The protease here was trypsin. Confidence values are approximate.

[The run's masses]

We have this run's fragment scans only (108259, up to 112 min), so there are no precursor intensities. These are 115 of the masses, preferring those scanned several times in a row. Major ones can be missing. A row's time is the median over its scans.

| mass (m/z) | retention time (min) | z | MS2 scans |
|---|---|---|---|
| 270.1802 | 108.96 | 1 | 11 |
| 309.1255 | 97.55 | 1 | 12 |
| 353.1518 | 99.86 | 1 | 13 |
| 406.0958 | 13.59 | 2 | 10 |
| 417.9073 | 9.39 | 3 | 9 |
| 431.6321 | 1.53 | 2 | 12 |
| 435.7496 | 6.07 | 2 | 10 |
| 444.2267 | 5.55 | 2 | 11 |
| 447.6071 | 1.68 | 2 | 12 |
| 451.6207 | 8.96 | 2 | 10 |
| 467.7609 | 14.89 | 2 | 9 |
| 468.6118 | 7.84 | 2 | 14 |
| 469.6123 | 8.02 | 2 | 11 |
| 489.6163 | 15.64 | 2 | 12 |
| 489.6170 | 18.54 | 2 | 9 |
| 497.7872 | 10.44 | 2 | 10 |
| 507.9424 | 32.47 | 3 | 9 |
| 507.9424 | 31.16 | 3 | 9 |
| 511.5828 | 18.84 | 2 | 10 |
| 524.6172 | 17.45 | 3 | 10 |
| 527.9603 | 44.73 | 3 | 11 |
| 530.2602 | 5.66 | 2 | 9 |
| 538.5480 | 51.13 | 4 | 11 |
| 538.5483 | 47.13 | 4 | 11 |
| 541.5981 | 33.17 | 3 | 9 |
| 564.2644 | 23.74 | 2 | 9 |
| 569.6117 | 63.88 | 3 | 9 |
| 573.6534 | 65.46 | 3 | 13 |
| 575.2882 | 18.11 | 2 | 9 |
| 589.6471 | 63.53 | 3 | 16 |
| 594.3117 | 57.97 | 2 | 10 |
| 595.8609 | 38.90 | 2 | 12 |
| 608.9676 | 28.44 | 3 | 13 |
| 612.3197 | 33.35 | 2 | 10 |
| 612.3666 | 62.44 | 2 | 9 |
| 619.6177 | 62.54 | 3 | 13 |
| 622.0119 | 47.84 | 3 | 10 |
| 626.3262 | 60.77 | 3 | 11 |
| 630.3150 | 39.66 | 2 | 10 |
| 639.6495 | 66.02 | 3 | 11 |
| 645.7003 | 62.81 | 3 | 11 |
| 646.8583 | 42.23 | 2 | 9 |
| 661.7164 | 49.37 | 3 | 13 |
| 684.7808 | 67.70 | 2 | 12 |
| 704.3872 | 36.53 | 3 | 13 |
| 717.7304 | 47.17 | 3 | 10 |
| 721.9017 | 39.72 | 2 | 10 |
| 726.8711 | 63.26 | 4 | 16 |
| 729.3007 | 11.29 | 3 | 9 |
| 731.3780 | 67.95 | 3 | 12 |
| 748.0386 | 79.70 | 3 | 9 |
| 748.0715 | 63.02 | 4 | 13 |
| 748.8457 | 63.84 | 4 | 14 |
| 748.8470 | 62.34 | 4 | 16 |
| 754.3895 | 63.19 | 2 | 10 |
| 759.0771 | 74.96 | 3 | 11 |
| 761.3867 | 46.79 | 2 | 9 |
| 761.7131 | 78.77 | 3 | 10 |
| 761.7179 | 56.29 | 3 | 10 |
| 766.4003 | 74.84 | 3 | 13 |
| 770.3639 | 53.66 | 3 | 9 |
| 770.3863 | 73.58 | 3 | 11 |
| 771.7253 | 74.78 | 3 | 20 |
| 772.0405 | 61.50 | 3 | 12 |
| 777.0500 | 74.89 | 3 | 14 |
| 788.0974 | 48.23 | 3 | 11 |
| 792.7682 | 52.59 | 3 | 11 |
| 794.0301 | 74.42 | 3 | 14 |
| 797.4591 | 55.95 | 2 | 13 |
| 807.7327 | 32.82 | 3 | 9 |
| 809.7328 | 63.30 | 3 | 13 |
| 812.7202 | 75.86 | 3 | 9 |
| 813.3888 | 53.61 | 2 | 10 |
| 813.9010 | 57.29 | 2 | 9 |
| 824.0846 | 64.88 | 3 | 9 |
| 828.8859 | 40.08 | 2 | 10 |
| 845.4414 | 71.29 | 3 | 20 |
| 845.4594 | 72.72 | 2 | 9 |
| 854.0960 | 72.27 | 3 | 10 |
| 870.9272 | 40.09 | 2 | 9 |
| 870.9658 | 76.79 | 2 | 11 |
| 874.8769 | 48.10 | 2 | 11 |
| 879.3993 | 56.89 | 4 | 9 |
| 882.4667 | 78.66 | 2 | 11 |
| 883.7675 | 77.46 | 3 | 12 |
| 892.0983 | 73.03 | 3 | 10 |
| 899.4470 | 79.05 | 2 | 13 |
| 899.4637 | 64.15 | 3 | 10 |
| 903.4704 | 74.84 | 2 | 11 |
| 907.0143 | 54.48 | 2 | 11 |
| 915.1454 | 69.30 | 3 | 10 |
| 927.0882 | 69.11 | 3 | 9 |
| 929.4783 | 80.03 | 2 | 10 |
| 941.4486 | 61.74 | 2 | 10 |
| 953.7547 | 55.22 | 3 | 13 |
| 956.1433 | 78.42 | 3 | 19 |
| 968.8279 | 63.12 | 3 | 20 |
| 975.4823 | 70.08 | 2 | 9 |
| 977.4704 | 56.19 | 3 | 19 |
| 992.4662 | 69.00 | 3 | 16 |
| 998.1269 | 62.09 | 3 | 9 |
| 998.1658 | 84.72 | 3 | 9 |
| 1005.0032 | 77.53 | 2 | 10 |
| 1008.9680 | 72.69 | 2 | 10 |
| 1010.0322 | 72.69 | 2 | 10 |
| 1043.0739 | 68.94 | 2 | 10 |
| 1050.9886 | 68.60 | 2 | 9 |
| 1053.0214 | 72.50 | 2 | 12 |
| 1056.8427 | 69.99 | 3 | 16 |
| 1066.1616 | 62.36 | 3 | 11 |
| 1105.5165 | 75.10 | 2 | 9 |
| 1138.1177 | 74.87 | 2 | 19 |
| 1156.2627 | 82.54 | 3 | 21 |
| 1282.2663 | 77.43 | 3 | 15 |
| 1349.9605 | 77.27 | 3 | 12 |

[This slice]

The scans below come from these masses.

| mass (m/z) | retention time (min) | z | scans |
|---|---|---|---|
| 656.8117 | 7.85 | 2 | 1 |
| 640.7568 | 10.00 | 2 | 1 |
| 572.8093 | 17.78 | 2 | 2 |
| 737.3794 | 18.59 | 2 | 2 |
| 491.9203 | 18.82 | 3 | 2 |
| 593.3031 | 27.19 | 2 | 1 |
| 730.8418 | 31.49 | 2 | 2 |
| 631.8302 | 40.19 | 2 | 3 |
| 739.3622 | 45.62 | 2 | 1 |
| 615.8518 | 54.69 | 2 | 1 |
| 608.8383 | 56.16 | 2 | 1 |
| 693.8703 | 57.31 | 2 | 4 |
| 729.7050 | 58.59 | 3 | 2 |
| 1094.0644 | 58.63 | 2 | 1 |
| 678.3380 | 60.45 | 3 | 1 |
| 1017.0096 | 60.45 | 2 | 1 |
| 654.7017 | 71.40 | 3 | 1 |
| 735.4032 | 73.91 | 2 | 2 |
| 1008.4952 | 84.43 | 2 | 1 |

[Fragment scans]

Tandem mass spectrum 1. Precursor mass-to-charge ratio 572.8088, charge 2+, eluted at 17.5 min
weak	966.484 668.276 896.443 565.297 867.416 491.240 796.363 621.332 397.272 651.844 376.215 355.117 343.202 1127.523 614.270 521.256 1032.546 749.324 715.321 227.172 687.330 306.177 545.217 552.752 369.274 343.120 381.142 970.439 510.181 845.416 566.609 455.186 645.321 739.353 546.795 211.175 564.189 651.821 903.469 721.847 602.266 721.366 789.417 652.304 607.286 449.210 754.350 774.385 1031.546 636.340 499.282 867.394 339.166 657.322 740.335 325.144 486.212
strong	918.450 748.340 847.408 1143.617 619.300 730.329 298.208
Assigned peaks: y4 = 376.22, y5 +D = 491.24, y6 +Q = 619.30, y7 +E = 748.34, y8 +V = 847.41, y9 +A = 918.45, b2 +LI = 227.17, b3 +A = 298.21, b4 +V = 397.27, y6-NH3 = 602.27, y7-H2O = 730.33
Top hit: LIAVEQDATGK
Probability: 99%
Alternatives: none

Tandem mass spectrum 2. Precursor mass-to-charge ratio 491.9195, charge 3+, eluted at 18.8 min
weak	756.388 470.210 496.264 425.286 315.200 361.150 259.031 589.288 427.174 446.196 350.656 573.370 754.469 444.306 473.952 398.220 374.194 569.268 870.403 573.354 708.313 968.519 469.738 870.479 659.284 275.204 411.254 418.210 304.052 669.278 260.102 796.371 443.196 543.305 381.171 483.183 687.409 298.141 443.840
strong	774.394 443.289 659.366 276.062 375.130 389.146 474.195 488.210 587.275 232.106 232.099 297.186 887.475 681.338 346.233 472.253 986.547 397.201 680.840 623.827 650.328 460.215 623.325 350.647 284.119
Assigned peaks: y2 +KK = 275.20, y4 +PA = 443.29, y6 +SE = 659.37, y7 +D = 774.39, y8 +I = 887.48, y9 +V = 986.55, y10++ +V = 543.31, y11++ +C(+57.02) = 623.33, y12++ +D = 680.84, b3 +IDC(+57.02) = 389.15, b4 +V = 488.21, b5 +V = 587.28, y4-H2O = 425.29, y7-H2O = 756.39, y9-H2O = 968.52, b4-H2O = 470.21, b5-H2O = 569.27, a3 = 361.15, a4 = 460.22, int. C(+57.02)V = 260.10, int. DC(+57.02) = 276.06, int. DC(+57.02)V = 375.13, int. C(+57.02)VVI = 472.25, int. DC(+57.02)VV = 474.20, y11++ M+1 = 623.83, y12++ M+1 = 681.34
Top hit: IDC(+57.02)VVIDSEPAKK
Probability: 99%
Alternatives: none

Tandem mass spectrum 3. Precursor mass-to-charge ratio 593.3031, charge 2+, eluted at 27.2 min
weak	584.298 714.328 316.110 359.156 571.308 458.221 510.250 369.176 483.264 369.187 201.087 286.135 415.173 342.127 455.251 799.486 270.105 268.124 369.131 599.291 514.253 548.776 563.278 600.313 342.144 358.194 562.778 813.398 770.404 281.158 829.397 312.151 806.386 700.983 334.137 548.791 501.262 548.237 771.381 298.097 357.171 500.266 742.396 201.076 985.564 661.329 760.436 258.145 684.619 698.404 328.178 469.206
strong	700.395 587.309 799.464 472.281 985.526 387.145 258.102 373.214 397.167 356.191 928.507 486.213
Assigned peaks: y3 +PTR = 373.21, y4 +V = 472.28, y5 +D = 587.31, y6 +L = 700.40, y7 +V = 799.46, y8 +E = 928.51, y9 +G = 985.53, b2 +AE = 201.09, b3 +G = 258.10, b4 +E = 387.15, b5 +V = 486.21, b6 +L = 599.29, b7 +D = 714.33, b8 +V = 813.40, y3-NH3 = 356.19, y4-NH3 = 455.25, y10-H2O++ = 548.79, a4 = 359.16, a5 = 458.22, a6 = 571.31, precursor-H2O++ = 584.30, int. DVP = 312.15, int. EGE = 316.11
Top hit: AEGEVLDVPTR
Probability: 99%
Alternatives: none

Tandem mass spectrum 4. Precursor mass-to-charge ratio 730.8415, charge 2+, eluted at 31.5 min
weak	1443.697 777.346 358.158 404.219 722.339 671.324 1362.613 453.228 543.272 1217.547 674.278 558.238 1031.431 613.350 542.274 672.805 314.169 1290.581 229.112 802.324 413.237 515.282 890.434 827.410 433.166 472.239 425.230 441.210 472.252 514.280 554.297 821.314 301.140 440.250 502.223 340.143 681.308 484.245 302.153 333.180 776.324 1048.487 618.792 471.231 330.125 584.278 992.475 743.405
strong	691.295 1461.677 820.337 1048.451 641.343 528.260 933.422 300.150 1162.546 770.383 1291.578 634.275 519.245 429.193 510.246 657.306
Assigned peaks: y3 +TGR = 333.18, y4 +A = 404.22, y5 +D = 519.25, y6 +D = 634.28, y7 +G = 691.30, y8 +E = 820.34, y9 +L = 933.42, y10 +D = 1048.45, y12 +EL = 1290.58, y13++ +A = 681.31, b3 +VAE = 300.15, b4 +L = 413.24, b5 +D = 528.26, b6 +L = 641.34, b7 +E = 770.38, b8 +G = 827.41, y5-NH3 = 502.22, y7-NH3 = 674.28, y8-H2O = 802.32, y10-NH3 = 1031.43, y13-NH3++ = 672.81, b5-H2O = 510.25, a6 = 613.35, precursor-NH3++ = 722.34, int. AEL = 314.17, int. ELD = 358.16, int. AELD = 429.19
Top hit: VAELDLEGDDATGR
Probability: 99%
Alternatives: none

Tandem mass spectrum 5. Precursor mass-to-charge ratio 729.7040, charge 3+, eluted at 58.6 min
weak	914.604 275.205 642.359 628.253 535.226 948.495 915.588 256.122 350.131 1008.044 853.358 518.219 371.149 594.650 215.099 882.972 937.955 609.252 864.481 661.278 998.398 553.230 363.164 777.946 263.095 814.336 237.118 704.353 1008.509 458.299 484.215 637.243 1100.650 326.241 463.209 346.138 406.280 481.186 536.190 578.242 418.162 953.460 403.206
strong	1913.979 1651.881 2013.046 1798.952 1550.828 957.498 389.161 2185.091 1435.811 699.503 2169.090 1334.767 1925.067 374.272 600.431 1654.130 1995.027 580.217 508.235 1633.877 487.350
Assigned peaks: y2 +KK = 275.21, y3 +V = 374.27, y6 +VII = 699.50, y8 +SQ = 914.60, y10 +DA = 1100.65, y12 +YA = 1334.77, y13 +T = 1435.81, y14 +D = 1550.83, y15 +T = 1651.88, y16 +F = 1798.95, y17 +D = 1913.98, y17++ = 957.50, y18 +V = 2013.05, b4 = 389.16, b8 = 853.36, y15-H2O = 1633.88, y17-H2O++ = 948.50, y18-H2O = 1995.03, b4-H2O = 371.15, b5-H2O = 518.22, b9-H2O = 998.40, int. VII = 326.24, int. YAD = 350.13
Top hit: SSVDFTDTYADASQVIIVKK
Probability: 99%
Alternatives: none

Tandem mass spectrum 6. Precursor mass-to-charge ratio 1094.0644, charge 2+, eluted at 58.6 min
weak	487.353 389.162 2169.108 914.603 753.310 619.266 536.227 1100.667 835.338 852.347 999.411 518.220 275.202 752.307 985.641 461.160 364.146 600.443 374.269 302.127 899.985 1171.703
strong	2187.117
Same neutral mass as scan 5, in a different charge state and at about the same time. Recurring here: that scan's b4, y3, y8 and y10.
Assigned peaks: y3 +VKK = 374.27, y4 +I = 487.35, y5 +I = 600.44, y8 +SQV = 914.60, y9 +A = 985.64, y10 +D = 1100.67, y11 +A = 1171.70, y16++ = 899.99, b4 = 389.16, b5 +F = 536.23, b7 +TD = 752.31, b5-H2O = 518.22, b6-H2O = 619.27, b8-H2O = 835.34, precursor = 2187.12
Top hit: SSVDFTDTYADASQVIIVKK
Probability: 99%
Alternatives: none

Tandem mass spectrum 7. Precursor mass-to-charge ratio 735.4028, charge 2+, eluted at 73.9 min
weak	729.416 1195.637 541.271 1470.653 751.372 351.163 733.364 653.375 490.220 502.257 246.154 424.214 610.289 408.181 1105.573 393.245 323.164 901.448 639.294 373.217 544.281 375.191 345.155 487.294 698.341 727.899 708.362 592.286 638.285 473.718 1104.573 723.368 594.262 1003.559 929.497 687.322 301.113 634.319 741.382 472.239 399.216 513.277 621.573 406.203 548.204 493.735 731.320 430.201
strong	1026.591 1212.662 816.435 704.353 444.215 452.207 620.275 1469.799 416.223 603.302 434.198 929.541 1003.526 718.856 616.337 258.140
Assigned peaks: y2 +AR = 246.15, y5 +IAG = 487.29, y6 +E = 616.34, y7 +L = 729.42, y8 +S = 816.44, y9 +I = 929.54, y10 +P = 1026.59, y11 +W = 1212.66, b3 +TGV = 258.14, b4 +W = 444.22, b5 +P = 541.27, b7 +IS = 741.38, y11-NH3 = 1195.64, b7-H2O = 723.37, a4 = 416.22, a5 = 513.28, precursor = 1469.80
Top hit: TGVWPISLEIAGAR
Probability: 99%
Alternatives: none

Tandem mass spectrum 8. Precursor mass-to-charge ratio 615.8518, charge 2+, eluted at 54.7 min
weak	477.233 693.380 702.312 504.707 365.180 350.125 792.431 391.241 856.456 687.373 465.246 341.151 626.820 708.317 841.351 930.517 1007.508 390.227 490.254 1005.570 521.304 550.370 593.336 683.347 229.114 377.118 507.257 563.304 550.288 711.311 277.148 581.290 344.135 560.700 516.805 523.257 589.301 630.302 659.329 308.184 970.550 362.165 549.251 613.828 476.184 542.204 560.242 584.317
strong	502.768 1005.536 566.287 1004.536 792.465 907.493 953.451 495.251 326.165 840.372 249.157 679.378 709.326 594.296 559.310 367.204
Assigned peaks: y3 +GYK = 367.20, y4 +Q = 495.25, y5 +A = 566.29, y6 +I = 679.38, y7 +L = 792.47, y8 +D = 907.49, y9 +P = 1004.54, y9++ = 502.77, y10++ +I = 559.31
Top hit: LIPDLIAQGYK
Probability: 99%
Alternatives: none

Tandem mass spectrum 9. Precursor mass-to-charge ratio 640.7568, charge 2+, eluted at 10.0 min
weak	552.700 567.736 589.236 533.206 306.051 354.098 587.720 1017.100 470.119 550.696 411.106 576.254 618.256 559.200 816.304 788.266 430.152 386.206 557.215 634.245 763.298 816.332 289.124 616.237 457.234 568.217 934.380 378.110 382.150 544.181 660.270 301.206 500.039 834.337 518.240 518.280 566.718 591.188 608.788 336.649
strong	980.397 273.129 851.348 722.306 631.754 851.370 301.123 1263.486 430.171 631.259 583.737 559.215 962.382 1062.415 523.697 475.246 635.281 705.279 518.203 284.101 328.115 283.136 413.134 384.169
Assigned peaks: y5 = 475.25, y6 +C(+57.02) = 635.28, y7 +S = 722.31, y8 +E = 851.35, y9 +E = 980.40, y10++ +W = 583.74, b3 +NWE = 430.17, b4 +E = 559.22, b7 +SC(+57.02)K = 934.38, b9++ +EA = 567.74, y5-H2O = 457.23, y6-NH3 = 618.26, y7-NH3 = 705.28, y8-NH3 = 834.34, y9-H2O = 962.38, b2-NH3 = 284.10, b6-H2O = 788.27, b8-NH3++ = 523.70, b10-NH3++ = 587.72, a2 = 273.13, precursor-H2O++ = 631.75
Top hit: NWEESC(+57.02)KEAGA
Probability: 99%
Alternatives: none

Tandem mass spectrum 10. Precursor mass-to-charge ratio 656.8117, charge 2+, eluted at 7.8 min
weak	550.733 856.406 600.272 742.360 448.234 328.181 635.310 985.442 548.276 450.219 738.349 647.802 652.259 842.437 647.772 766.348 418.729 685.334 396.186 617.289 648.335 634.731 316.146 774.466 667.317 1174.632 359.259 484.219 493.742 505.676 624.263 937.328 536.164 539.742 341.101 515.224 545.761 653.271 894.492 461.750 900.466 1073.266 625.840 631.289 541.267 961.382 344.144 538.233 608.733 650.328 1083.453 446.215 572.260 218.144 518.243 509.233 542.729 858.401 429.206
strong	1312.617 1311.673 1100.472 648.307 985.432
Assigned peaks: y5 = 548.28, y6 +H = 685.33, y7 +G = 742.36, y8 +N = 856.41, y9 +E = 985.44, y10 +D = 1100.47, y10++ = 550.73, y11++ +V = 600.27, b3 +LVD = 328.18, b10++ = 518.24, y9-H2O++ = 484.22, y10-NH3 = 1083.45, b10-H2O++ = 509.23, precursor-H2O++ = 647.80, precursor-NH3++ = 648.31, precursor = 1312.62, int. VDE = 344.14
Top hit: LVDENGHVNGMK
Probability: 99%
Alternatives: none

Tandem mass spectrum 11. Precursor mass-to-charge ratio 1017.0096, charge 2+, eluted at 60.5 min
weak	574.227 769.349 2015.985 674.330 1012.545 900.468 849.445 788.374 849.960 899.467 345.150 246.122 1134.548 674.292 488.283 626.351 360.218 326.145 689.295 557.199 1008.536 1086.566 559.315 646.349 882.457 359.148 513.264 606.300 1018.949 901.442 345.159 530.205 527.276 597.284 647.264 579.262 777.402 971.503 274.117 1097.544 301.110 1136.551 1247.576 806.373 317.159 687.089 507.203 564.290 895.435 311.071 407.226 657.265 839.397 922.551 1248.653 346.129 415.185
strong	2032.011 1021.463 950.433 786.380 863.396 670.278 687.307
Assigned peaks: y4 = 360.22, y5 +Q = 488.28, y6 +A = 559.32, y7 +S = 646.35, y8 +C(+57.02) = 806.37, y9 +G = 863.40, y10 +S = 950.43, y11 +A = 1021.46, y12 +I = 1134.55, b2 +C(+57.02)I = 274.12, b3 +A = 345.16, b5 +ND = 574.23, b6 +I = 687.31, b7 +V = 786.38, b8 +I = 899.47, b9 +I = 1012.55, y8-H2O = 788.37, b5-NH3 = 557.20, b6-NH3 = 670.28, b7-NH3 = 769.35, a2 = 246.12, a3 = 317.16, int. AND = 301.11
Top hit: C(+57.02)IANDIVIIASGC(+57.02)SAQAAAK
Probability: 99%
Alternatives: none

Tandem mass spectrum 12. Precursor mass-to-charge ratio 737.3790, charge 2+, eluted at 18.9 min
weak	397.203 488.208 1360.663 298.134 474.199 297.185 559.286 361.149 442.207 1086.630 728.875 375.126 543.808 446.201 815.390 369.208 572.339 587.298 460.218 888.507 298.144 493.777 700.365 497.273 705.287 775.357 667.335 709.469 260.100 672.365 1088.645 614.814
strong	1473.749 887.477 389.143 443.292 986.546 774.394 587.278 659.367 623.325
The same neutral mass as scan 2, at another charge and at about the same time. The peaks in common include scan 2's b4, b5, y4, y6, y7, y8, y9 and y11++.
Assigned peaks: y4 = 443.29, y5 +E = 572.34, y6 +S = 659.37, y7 +D = 774.39, y8 +I = 887.48, y9 +V = 986.55, y9++ = 493.78, y11++ +C(+57.02)V = 623.33, y12 +D = 1360.66, b3 +IDC(+57.02) = 389.14, b4 +V = 488.21, b5 +V = 587.28, b6 +I = 700.37, b7 +D = 815.39, y11-NH3++ = 614.81, a3 = 361.15, a4 = 460.22, a5 = 559.29, precursor-NH3++ = 728.88, precursor = 1473.75, int. DC(+57.02)VV = 474.20
Top hit: IDC(+57.02)VVIDSEPAKK
Probability: 99%
Alternatives: none

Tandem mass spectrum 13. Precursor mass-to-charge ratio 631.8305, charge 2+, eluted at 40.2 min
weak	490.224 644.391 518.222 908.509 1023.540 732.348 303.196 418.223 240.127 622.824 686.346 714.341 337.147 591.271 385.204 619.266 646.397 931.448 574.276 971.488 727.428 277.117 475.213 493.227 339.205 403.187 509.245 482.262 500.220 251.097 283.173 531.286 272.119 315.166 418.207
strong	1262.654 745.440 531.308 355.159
Assigned peaks: y3 +GVK = 303.20, y4 +D = 418.22, y5 +L = 531.31, y6 +I = 644.39, y7 +T = 745.44, y8 +Y = 908.51, y9 +D = 1023.54, b3 +(-17.03)-QKD = 355.16, b4 +Y = 518.22, b5 +T = 619.27, b6 +I = 732.35, b9++ +LDG = 509.25, y7-H2O = 727.43, b3-H2O = 337.15, b6-H2O = 714.34, a4 = 490.22, a5 = 591.27, precursor-H2O++ = 622.82, precursor = 1262.65, int. LDGV = 385.20, int. DYTI = 493.23
Top hit: (-17.03)-QKDYTILDGVK
Probability: 99%
Alternatives: none

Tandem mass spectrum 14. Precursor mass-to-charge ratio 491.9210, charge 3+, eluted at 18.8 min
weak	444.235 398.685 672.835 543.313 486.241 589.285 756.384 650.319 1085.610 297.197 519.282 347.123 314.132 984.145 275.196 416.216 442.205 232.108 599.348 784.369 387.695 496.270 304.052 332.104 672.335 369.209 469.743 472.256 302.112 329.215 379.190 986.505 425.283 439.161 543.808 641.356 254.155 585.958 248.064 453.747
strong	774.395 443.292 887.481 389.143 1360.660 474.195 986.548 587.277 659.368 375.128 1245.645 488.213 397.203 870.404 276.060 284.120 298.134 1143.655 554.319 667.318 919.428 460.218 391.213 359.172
Same neutral mass as scan 12, in a different charge state and at about the same time. Shared peaks include that scan's b4, b5, y4, y6, y7, y8, y9 and y12.
Assigned peaks: y4 = 443.29, y6 +SE = 659.37, y7 +D = 774.40, y7++ = 387.70, y8 +I = 887.48, y8++ = 444.24, y9 +V = 986.55, y10 +V = 1085.61, y10++ = 543.31, y11 +C(+57.02) = 1245.65, y12 +D = 1360.66, b3 +IDC(+57.02) = 389.14, b4 +V = 488.21, b5 +V = 587.28, y3-NH3 = 329.22, y4-H2O = 425.28, y5-H2O = 554.32, y6-H2O = 641.36, y7-H2O = 756.38, y7-NH3++ = 379.19, y12-NH3++ = 672.34, a4 = 460.22, precursor-NH3+++ = 486.24, int. DC(+57.02) = 276.06, int. SEP = 314.13, int. DSE = 332.10, int. C(+57.02)VV = 359.17, int. DC(+57.02)V = 375.13, int. C(+57.02)VVI = 472.26, int. DC(+57.02)VV = 474.20, y12-NH3++ M+1 = 672.84
Top hit: IDC(+57.02)VVIDSEPAKK
Probability: 99%
Alternatives: none

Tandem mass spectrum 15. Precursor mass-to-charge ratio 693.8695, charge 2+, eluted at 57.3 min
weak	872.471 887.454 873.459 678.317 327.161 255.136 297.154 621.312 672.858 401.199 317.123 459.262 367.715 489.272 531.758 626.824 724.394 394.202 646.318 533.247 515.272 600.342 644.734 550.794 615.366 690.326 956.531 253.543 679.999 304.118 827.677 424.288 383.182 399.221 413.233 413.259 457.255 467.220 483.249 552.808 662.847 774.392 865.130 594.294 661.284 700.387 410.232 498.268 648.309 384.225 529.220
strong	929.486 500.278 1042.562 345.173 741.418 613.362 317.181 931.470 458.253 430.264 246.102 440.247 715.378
Assigned peaks: y4 = 500.28, y5 +L = 613.36, y6 +Q = 741.42, y7 +M = 872.47, y8 +G = 929.49, y9 +I = 1042.56, b3 +STG = 246.10, b4 +V = 345.17, b5 +I = 458.25, b6 +G = 515.27, b7 +M = 646.32, b8 +Q = 774.39, b9 +L = 887.45, y4-NH3 = 483.25, y6-NH3 = 724.39, b4-H2O = 327.16, b5-H2O = 440.25, a4 = 317.18, a5 = 430.26, int. GMQ = 317.12
Top hit: STGVIGMQLPIDR
Probability: 99%
Alternatives: none

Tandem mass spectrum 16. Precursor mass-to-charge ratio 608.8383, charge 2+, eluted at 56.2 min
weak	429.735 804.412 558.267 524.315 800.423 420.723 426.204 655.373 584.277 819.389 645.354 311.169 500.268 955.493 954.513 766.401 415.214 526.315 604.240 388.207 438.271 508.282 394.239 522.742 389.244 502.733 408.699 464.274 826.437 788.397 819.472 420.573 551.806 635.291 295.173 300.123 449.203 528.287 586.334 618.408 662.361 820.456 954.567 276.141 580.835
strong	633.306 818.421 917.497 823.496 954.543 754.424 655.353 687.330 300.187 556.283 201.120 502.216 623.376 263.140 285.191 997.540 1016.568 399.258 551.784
Assigned peaks: y2 +ML = 263.14, y6 = 633.31, y8 +GK = 818.42, y9 +V = 917.50, y10 +V = 1016.57, b2 +SL = 201.12, b3 +V = 300.19, b4 +V = 399.26, b9 = 823.50, b10 +M = 954.54, y10-NH3++ = 500.27, b5-H2O = 438.27, int. VGK = 285.19, int. PAAMM = 502.22
Top hit: SLVVGKPAAMML
Probability: 99%
Alternatives: none

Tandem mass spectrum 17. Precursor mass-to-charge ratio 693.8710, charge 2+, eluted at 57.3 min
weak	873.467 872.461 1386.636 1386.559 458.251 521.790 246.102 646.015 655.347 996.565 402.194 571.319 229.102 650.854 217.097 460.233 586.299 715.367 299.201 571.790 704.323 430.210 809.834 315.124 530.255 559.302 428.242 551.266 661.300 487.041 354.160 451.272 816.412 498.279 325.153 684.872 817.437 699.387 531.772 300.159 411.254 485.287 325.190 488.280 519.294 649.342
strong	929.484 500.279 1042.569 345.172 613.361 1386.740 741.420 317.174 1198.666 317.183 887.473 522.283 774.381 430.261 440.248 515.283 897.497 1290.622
The same precursor as scan 15 and at about the same time. Shared peaks include that scan's b8, b9, y4, y5, y6, y7, y8 and y9.
Assigned peaks: y4 = 500.28, y5 +L = 613.36, y6 +Q = 741.42, y7 +M = 872.46, y8 +G = 929.48, y9 +I = 1042.57, y9++ = 521.79, y10++ +V = 571.32, y11 +G = 1198.67, b4 = 345.17, b6 +IG = 515.28, b8 +MQ = 774.38, b9 +L = 887.47, b5-H2O = 440.25, a4 = 317.18, precursor-H2O++ = 684.87, precursor = 1386.74, int. IGMQ = 430.21, y7 M+1 = 873.47
Top hit: STGVIGMQLPIDR
Probability: 99%
Alternatives: none

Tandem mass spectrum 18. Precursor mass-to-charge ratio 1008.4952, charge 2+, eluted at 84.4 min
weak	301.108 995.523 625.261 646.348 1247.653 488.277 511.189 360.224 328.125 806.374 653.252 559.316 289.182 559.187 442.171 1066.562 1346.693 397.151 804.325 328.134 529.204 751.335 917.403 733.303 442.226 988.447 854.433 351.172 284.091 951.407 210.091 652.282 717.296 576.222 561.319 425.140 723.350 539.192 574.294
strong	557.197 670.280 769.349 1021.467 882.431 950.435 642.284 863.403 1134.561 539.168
Compared with scan 11, this peptide measures about 17.03 Da lighter. The peaks in common include scan 11's y5, y6, y7, y8, y9, y10, y11 and y12. Shifted by that mass: that scan's b5 to 557.20, b6 to 670.28, b7 to 769.35, b8 to 882.43, b9 to 995.52.
Assigned peaks: y3 +AAK = 289.18, y4 +A = 360.22, y5 +Q = 488.28, y6 +A = 559.32, y7 +S = 646.35, y8 +C(+57.02) = 806.37, y9 +G = 863.40, y10 +S = 950.44, y11 +A = 1021.47, y12 +I = 1134.56, y13 +I = 1247.65, y14 +V = 1346.69, b4 = 442.17, b5 +D = 557.20, b6 +I = 670.28, b7 +V = 769.35, b8 +I = 882.43, b9 +I = 995.52, b10 +A = 1066.56, b4-NH3 = 425.14, b5-H2O = 539.19, b6-H2O = 652.28, b6-NH3 = 653.25, b7-H2O = 751.34, a5 = 529.20, a6 = 642.28, a8 = 854.43
Top hit: C(+57.02)IAN(-17.03)DIVIIASGC(+57.02)SAQAAAK
Probability: 65%
Alternatives: none

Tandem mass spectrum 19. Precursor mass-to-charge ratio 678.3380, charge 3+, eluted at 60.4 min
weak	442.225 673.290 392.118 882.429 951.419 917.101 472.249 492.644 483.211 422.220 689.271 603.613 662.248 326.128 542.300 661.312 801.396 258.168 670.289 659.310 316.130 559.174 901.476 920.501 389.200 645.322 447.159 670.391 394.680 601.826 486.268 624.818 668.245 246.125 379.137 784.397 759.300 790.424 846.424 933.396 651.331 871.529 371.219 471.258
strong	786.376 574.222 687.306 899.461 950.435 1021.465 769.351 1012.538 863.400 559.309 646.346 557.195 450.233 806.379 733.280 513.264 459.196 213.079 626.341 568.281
Same neutral mass as scan 11, at another charge and at about the same time. The peaks in common include that scan's b8, b9, y6, y7, y8, y9, y10 and y11.
Assigned peaks: y6 = 559.31, y7 +S = 646.35, y8 +C(+57.02) = 806.38, y9 +G = 863.40, y10 +S = 950.44, y11 +A = 1021.47, b4 = 459.20, b5 +D = 574.22, b6 +I = 687.31, b7 +V = 786.38, b8 +I = 899.46, b9 +I = 1012.54, y5-NH3 = 471.26, y6-NH3 = 542.30, y8-H2O++ = 394.68, y10-NH3 = 933.40, b5-NH3 = 557.20, b6-NH3 = 670.29, b7-NH3 = 769.35, b8-NH3 = 882.43, a2 = 246.13, a6 = 659.31, int. SGC(+57.02)S = 392.12, int. NDIV = 442.23, int. C(+57.02)SAQ = 447.16
Top hit: C(+57.02)IANDIVIIASGC(+57.02)SAQAAAK
Probability: 99%
Alternatives: none

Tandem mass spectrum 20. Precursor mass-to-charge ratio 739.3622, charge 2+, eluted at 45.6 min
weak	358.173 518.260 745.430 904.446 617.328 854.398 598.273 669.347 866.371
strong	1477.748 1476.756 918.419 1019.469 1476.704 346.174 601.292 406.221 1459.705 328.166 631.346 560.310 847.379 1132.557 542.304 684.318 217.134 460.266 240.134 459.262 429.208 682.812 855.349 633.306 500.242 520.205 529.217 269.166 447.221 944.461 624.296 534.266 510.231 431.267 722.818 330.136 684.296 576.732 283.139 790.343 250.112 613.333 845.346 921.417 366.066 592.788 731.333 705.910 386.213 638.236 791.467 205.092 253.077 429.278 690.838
Assigned peaks: y6 = 684.32, y7 +Y = 847.38, y8 +A = 918.42, y9 +T = 1019.47, y9++ = 510.23, y10 +L = 1132.56, y12++ +TM = 682.81, b3 +LTM = 346.17, b4 +L = 459.26, b5 +T = 560.31, b6 +A = 631.35, b3-H2O = 328.17, b5-H2O = 542.30, b6-H2O = 613.33, a4 = 431.27
Top hit: LTMLTAYDYSTAK
Probability: 99%
Alternatives: none

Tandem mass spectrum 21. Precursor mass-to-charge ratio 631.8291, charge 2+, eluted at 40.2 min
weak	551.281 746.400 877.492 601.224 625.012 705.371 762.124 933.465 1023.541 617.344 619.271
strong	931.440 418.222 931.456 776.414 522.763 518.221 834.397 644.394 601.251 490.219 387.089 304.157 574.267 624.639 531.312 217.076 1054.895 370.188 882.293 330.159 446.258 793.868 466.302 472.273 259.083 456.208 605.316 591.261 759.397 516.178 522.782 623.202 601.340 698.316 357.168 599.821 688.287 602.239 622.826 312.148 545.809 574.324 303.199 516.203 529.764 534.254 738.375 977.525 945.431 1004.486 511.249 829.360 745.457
Same precursor as scan 13 and at about the same time. Shared peaks include that scan's b4, b5, y3, y4, y5, y6, y7 and y9.
Assigned peaks: y3 +GVK = 303.20, y4 +D = 418.22, y5 +L = 531.31, y6 +I = 644.39, y7 +T = 745.46, y9 +DY = 1023.54, b4 = 518.22, b5 +T = 619.27, b5-H2O = 601.25, b5-NH3 = 602.24, precursor-H2O++ = 622.83
Top hit: (-17.03)-QKDYTILDGVK
Probability: 99%
Alternatives: none

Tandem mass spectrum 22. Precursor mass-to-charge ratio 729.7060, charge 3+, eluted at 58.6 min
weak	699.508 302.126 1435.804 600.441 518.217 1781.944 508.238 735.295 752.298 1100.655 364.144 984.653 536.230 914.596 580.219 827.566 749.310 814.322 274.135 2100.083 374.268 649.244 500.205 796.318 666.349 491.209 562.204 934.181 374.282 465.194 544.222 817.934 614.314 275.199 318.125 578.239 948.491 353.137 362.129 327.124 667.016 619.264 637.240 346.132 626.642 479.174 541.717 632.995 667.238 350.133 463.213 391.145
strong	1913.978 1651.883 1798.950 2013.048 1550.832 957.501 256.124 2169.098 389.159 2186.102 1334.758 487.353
Same precursor as scan 5 and at about the same time. The peaks in common include scan 5's y12, y13, y14, y15, y16, y17, y17++ and y18.
Assigned peaks: y3 +VKK = 374.28, y4 +I = 487.35, y5 +I = 600.44, y6 +V = 699.51, y7 +Q = 827.57, y8 +S = 914.60, y10 +DA = 1100.66, y12 +YA = 1334.76, y13 +T = 1435.80, y14 +D = 1550.83, y15 +T = 1651.88, y16 +F = 1798.95, y17 +D = 1913.98, y17++ = 957.50, y18 +V = 2013.05, y19 +S = 2100.08, b3 +SSV = 274.14, b4 +D = 389.16, b5 +F = 536.23, b7 +TD = 752.30, y15-NH3++ = 817.93, y16-NH3 = 1781.94, y17-H2O++ = 948.49, b3-H2O = 256.12, b5-H2O = 518.22, b6-H2O = 619.26, a5 = 508.24, int. TDT = 318.13, int. YAD = 350.13, int. VDFT = 463.21, int. FTDT = 465.19, int. DFTD = 479.17
Top hit: SSVDFTDTYADASQVIIVKK
Probability: 99%
Alternatives: none

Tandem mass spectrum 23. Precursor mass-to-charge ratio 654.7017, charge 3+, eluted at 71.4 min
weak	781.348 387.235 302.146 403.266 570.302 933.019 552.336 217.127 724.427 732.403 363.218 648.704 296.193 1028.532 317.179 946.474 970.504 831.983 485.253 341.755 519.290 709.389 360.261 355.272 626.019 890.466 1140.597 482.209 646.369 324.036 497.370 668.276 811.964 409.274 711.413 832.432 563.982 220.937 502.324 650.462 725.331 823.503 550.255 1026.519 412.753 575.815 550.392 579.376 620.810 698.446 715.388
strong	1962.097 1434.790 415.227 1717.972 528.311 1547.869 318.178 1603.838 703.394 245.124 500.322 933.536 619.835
Assigned peaks: y6 = 646.37, y7 +G = 703.39, y8 +E = 832.43, y9++ +H = 485.25, y10 +G = 1026.52, y11++ +L = 570.30, y12++ +V = 619.84, y14 +PV = 1434.79, y15 +I = 1547.87, y17 +GL = 1717.97, y18++ +F = 933.02, b2 +PF = 245.12, b3 +G = 302.15, b4 +L = 415.23, b5 +I = 528.31, b7 +PV = 724.43, b8 +V = 823.50, b14++ = 709.39, b16 +GE = 1603.84, a2 = 217.13, a4 = 387.24, a5 = 500.32, precursor-H2O+++ = 648.70, precursor = 1962.10, int. PVV = 296.19, int. FGL = 318.18, int. IPVV = 409.27
Top hit: PFGLIPVVLGHEGTGEIVK
Probability: 99%
Alternatives: none

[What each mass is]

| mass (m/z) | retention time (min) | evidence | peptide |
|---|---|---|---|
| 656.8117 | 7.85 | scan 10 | LVDENGHVNGMK |
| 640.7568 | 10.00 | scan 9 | NWEESC(+57.02)KEAGA |
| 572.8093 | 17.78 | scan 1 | LIAVEQDATGK |
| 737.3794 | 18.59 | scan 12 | IDC(+57.02)VVIDSEPAKK |
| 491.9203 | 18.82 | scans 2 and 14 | IDC(+57.02)VVIDSEPAKK |
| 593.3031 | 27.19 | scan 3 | AEGEVLDVPTR |
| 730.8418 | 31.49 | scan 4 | VAELDLEGDDATGR |
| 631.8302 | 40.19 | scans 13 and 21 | (-17.03)-QKDYTILDGVK |
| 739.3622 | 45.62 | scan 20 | LTMLTAYDYSTAK |
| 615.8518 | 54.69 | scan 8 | LIPDLIAQGYK |
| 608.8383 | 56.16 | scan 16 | SLVVGKPAAMML |
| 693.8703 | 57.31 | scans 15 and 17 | STGVIGMQLPIDR |
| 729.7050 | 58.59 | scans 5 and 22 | SSVDFTDTYADASQVIIVKK |
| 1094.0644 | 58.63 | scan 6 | SSVDFTDTYADASQVIIVKK |
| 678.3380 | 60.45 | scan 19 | C(+57.02)IANDIVIIASGC(+57.02)SAQAAAK |
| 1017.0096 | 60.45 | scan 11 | C(+57.02)IANDIVIIASGC(+57.02)SAQAAAK |
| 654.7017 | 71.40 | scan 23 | PFGLIPVVLGHEGTGEIVK |
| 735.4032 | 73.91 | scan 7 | TGVWPISLEIAGAR |
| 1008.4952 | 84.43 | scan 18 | C(+57.02)IAN(-17.03)DIVIIASGC(+57.02)SAQAAAK (uncertain) |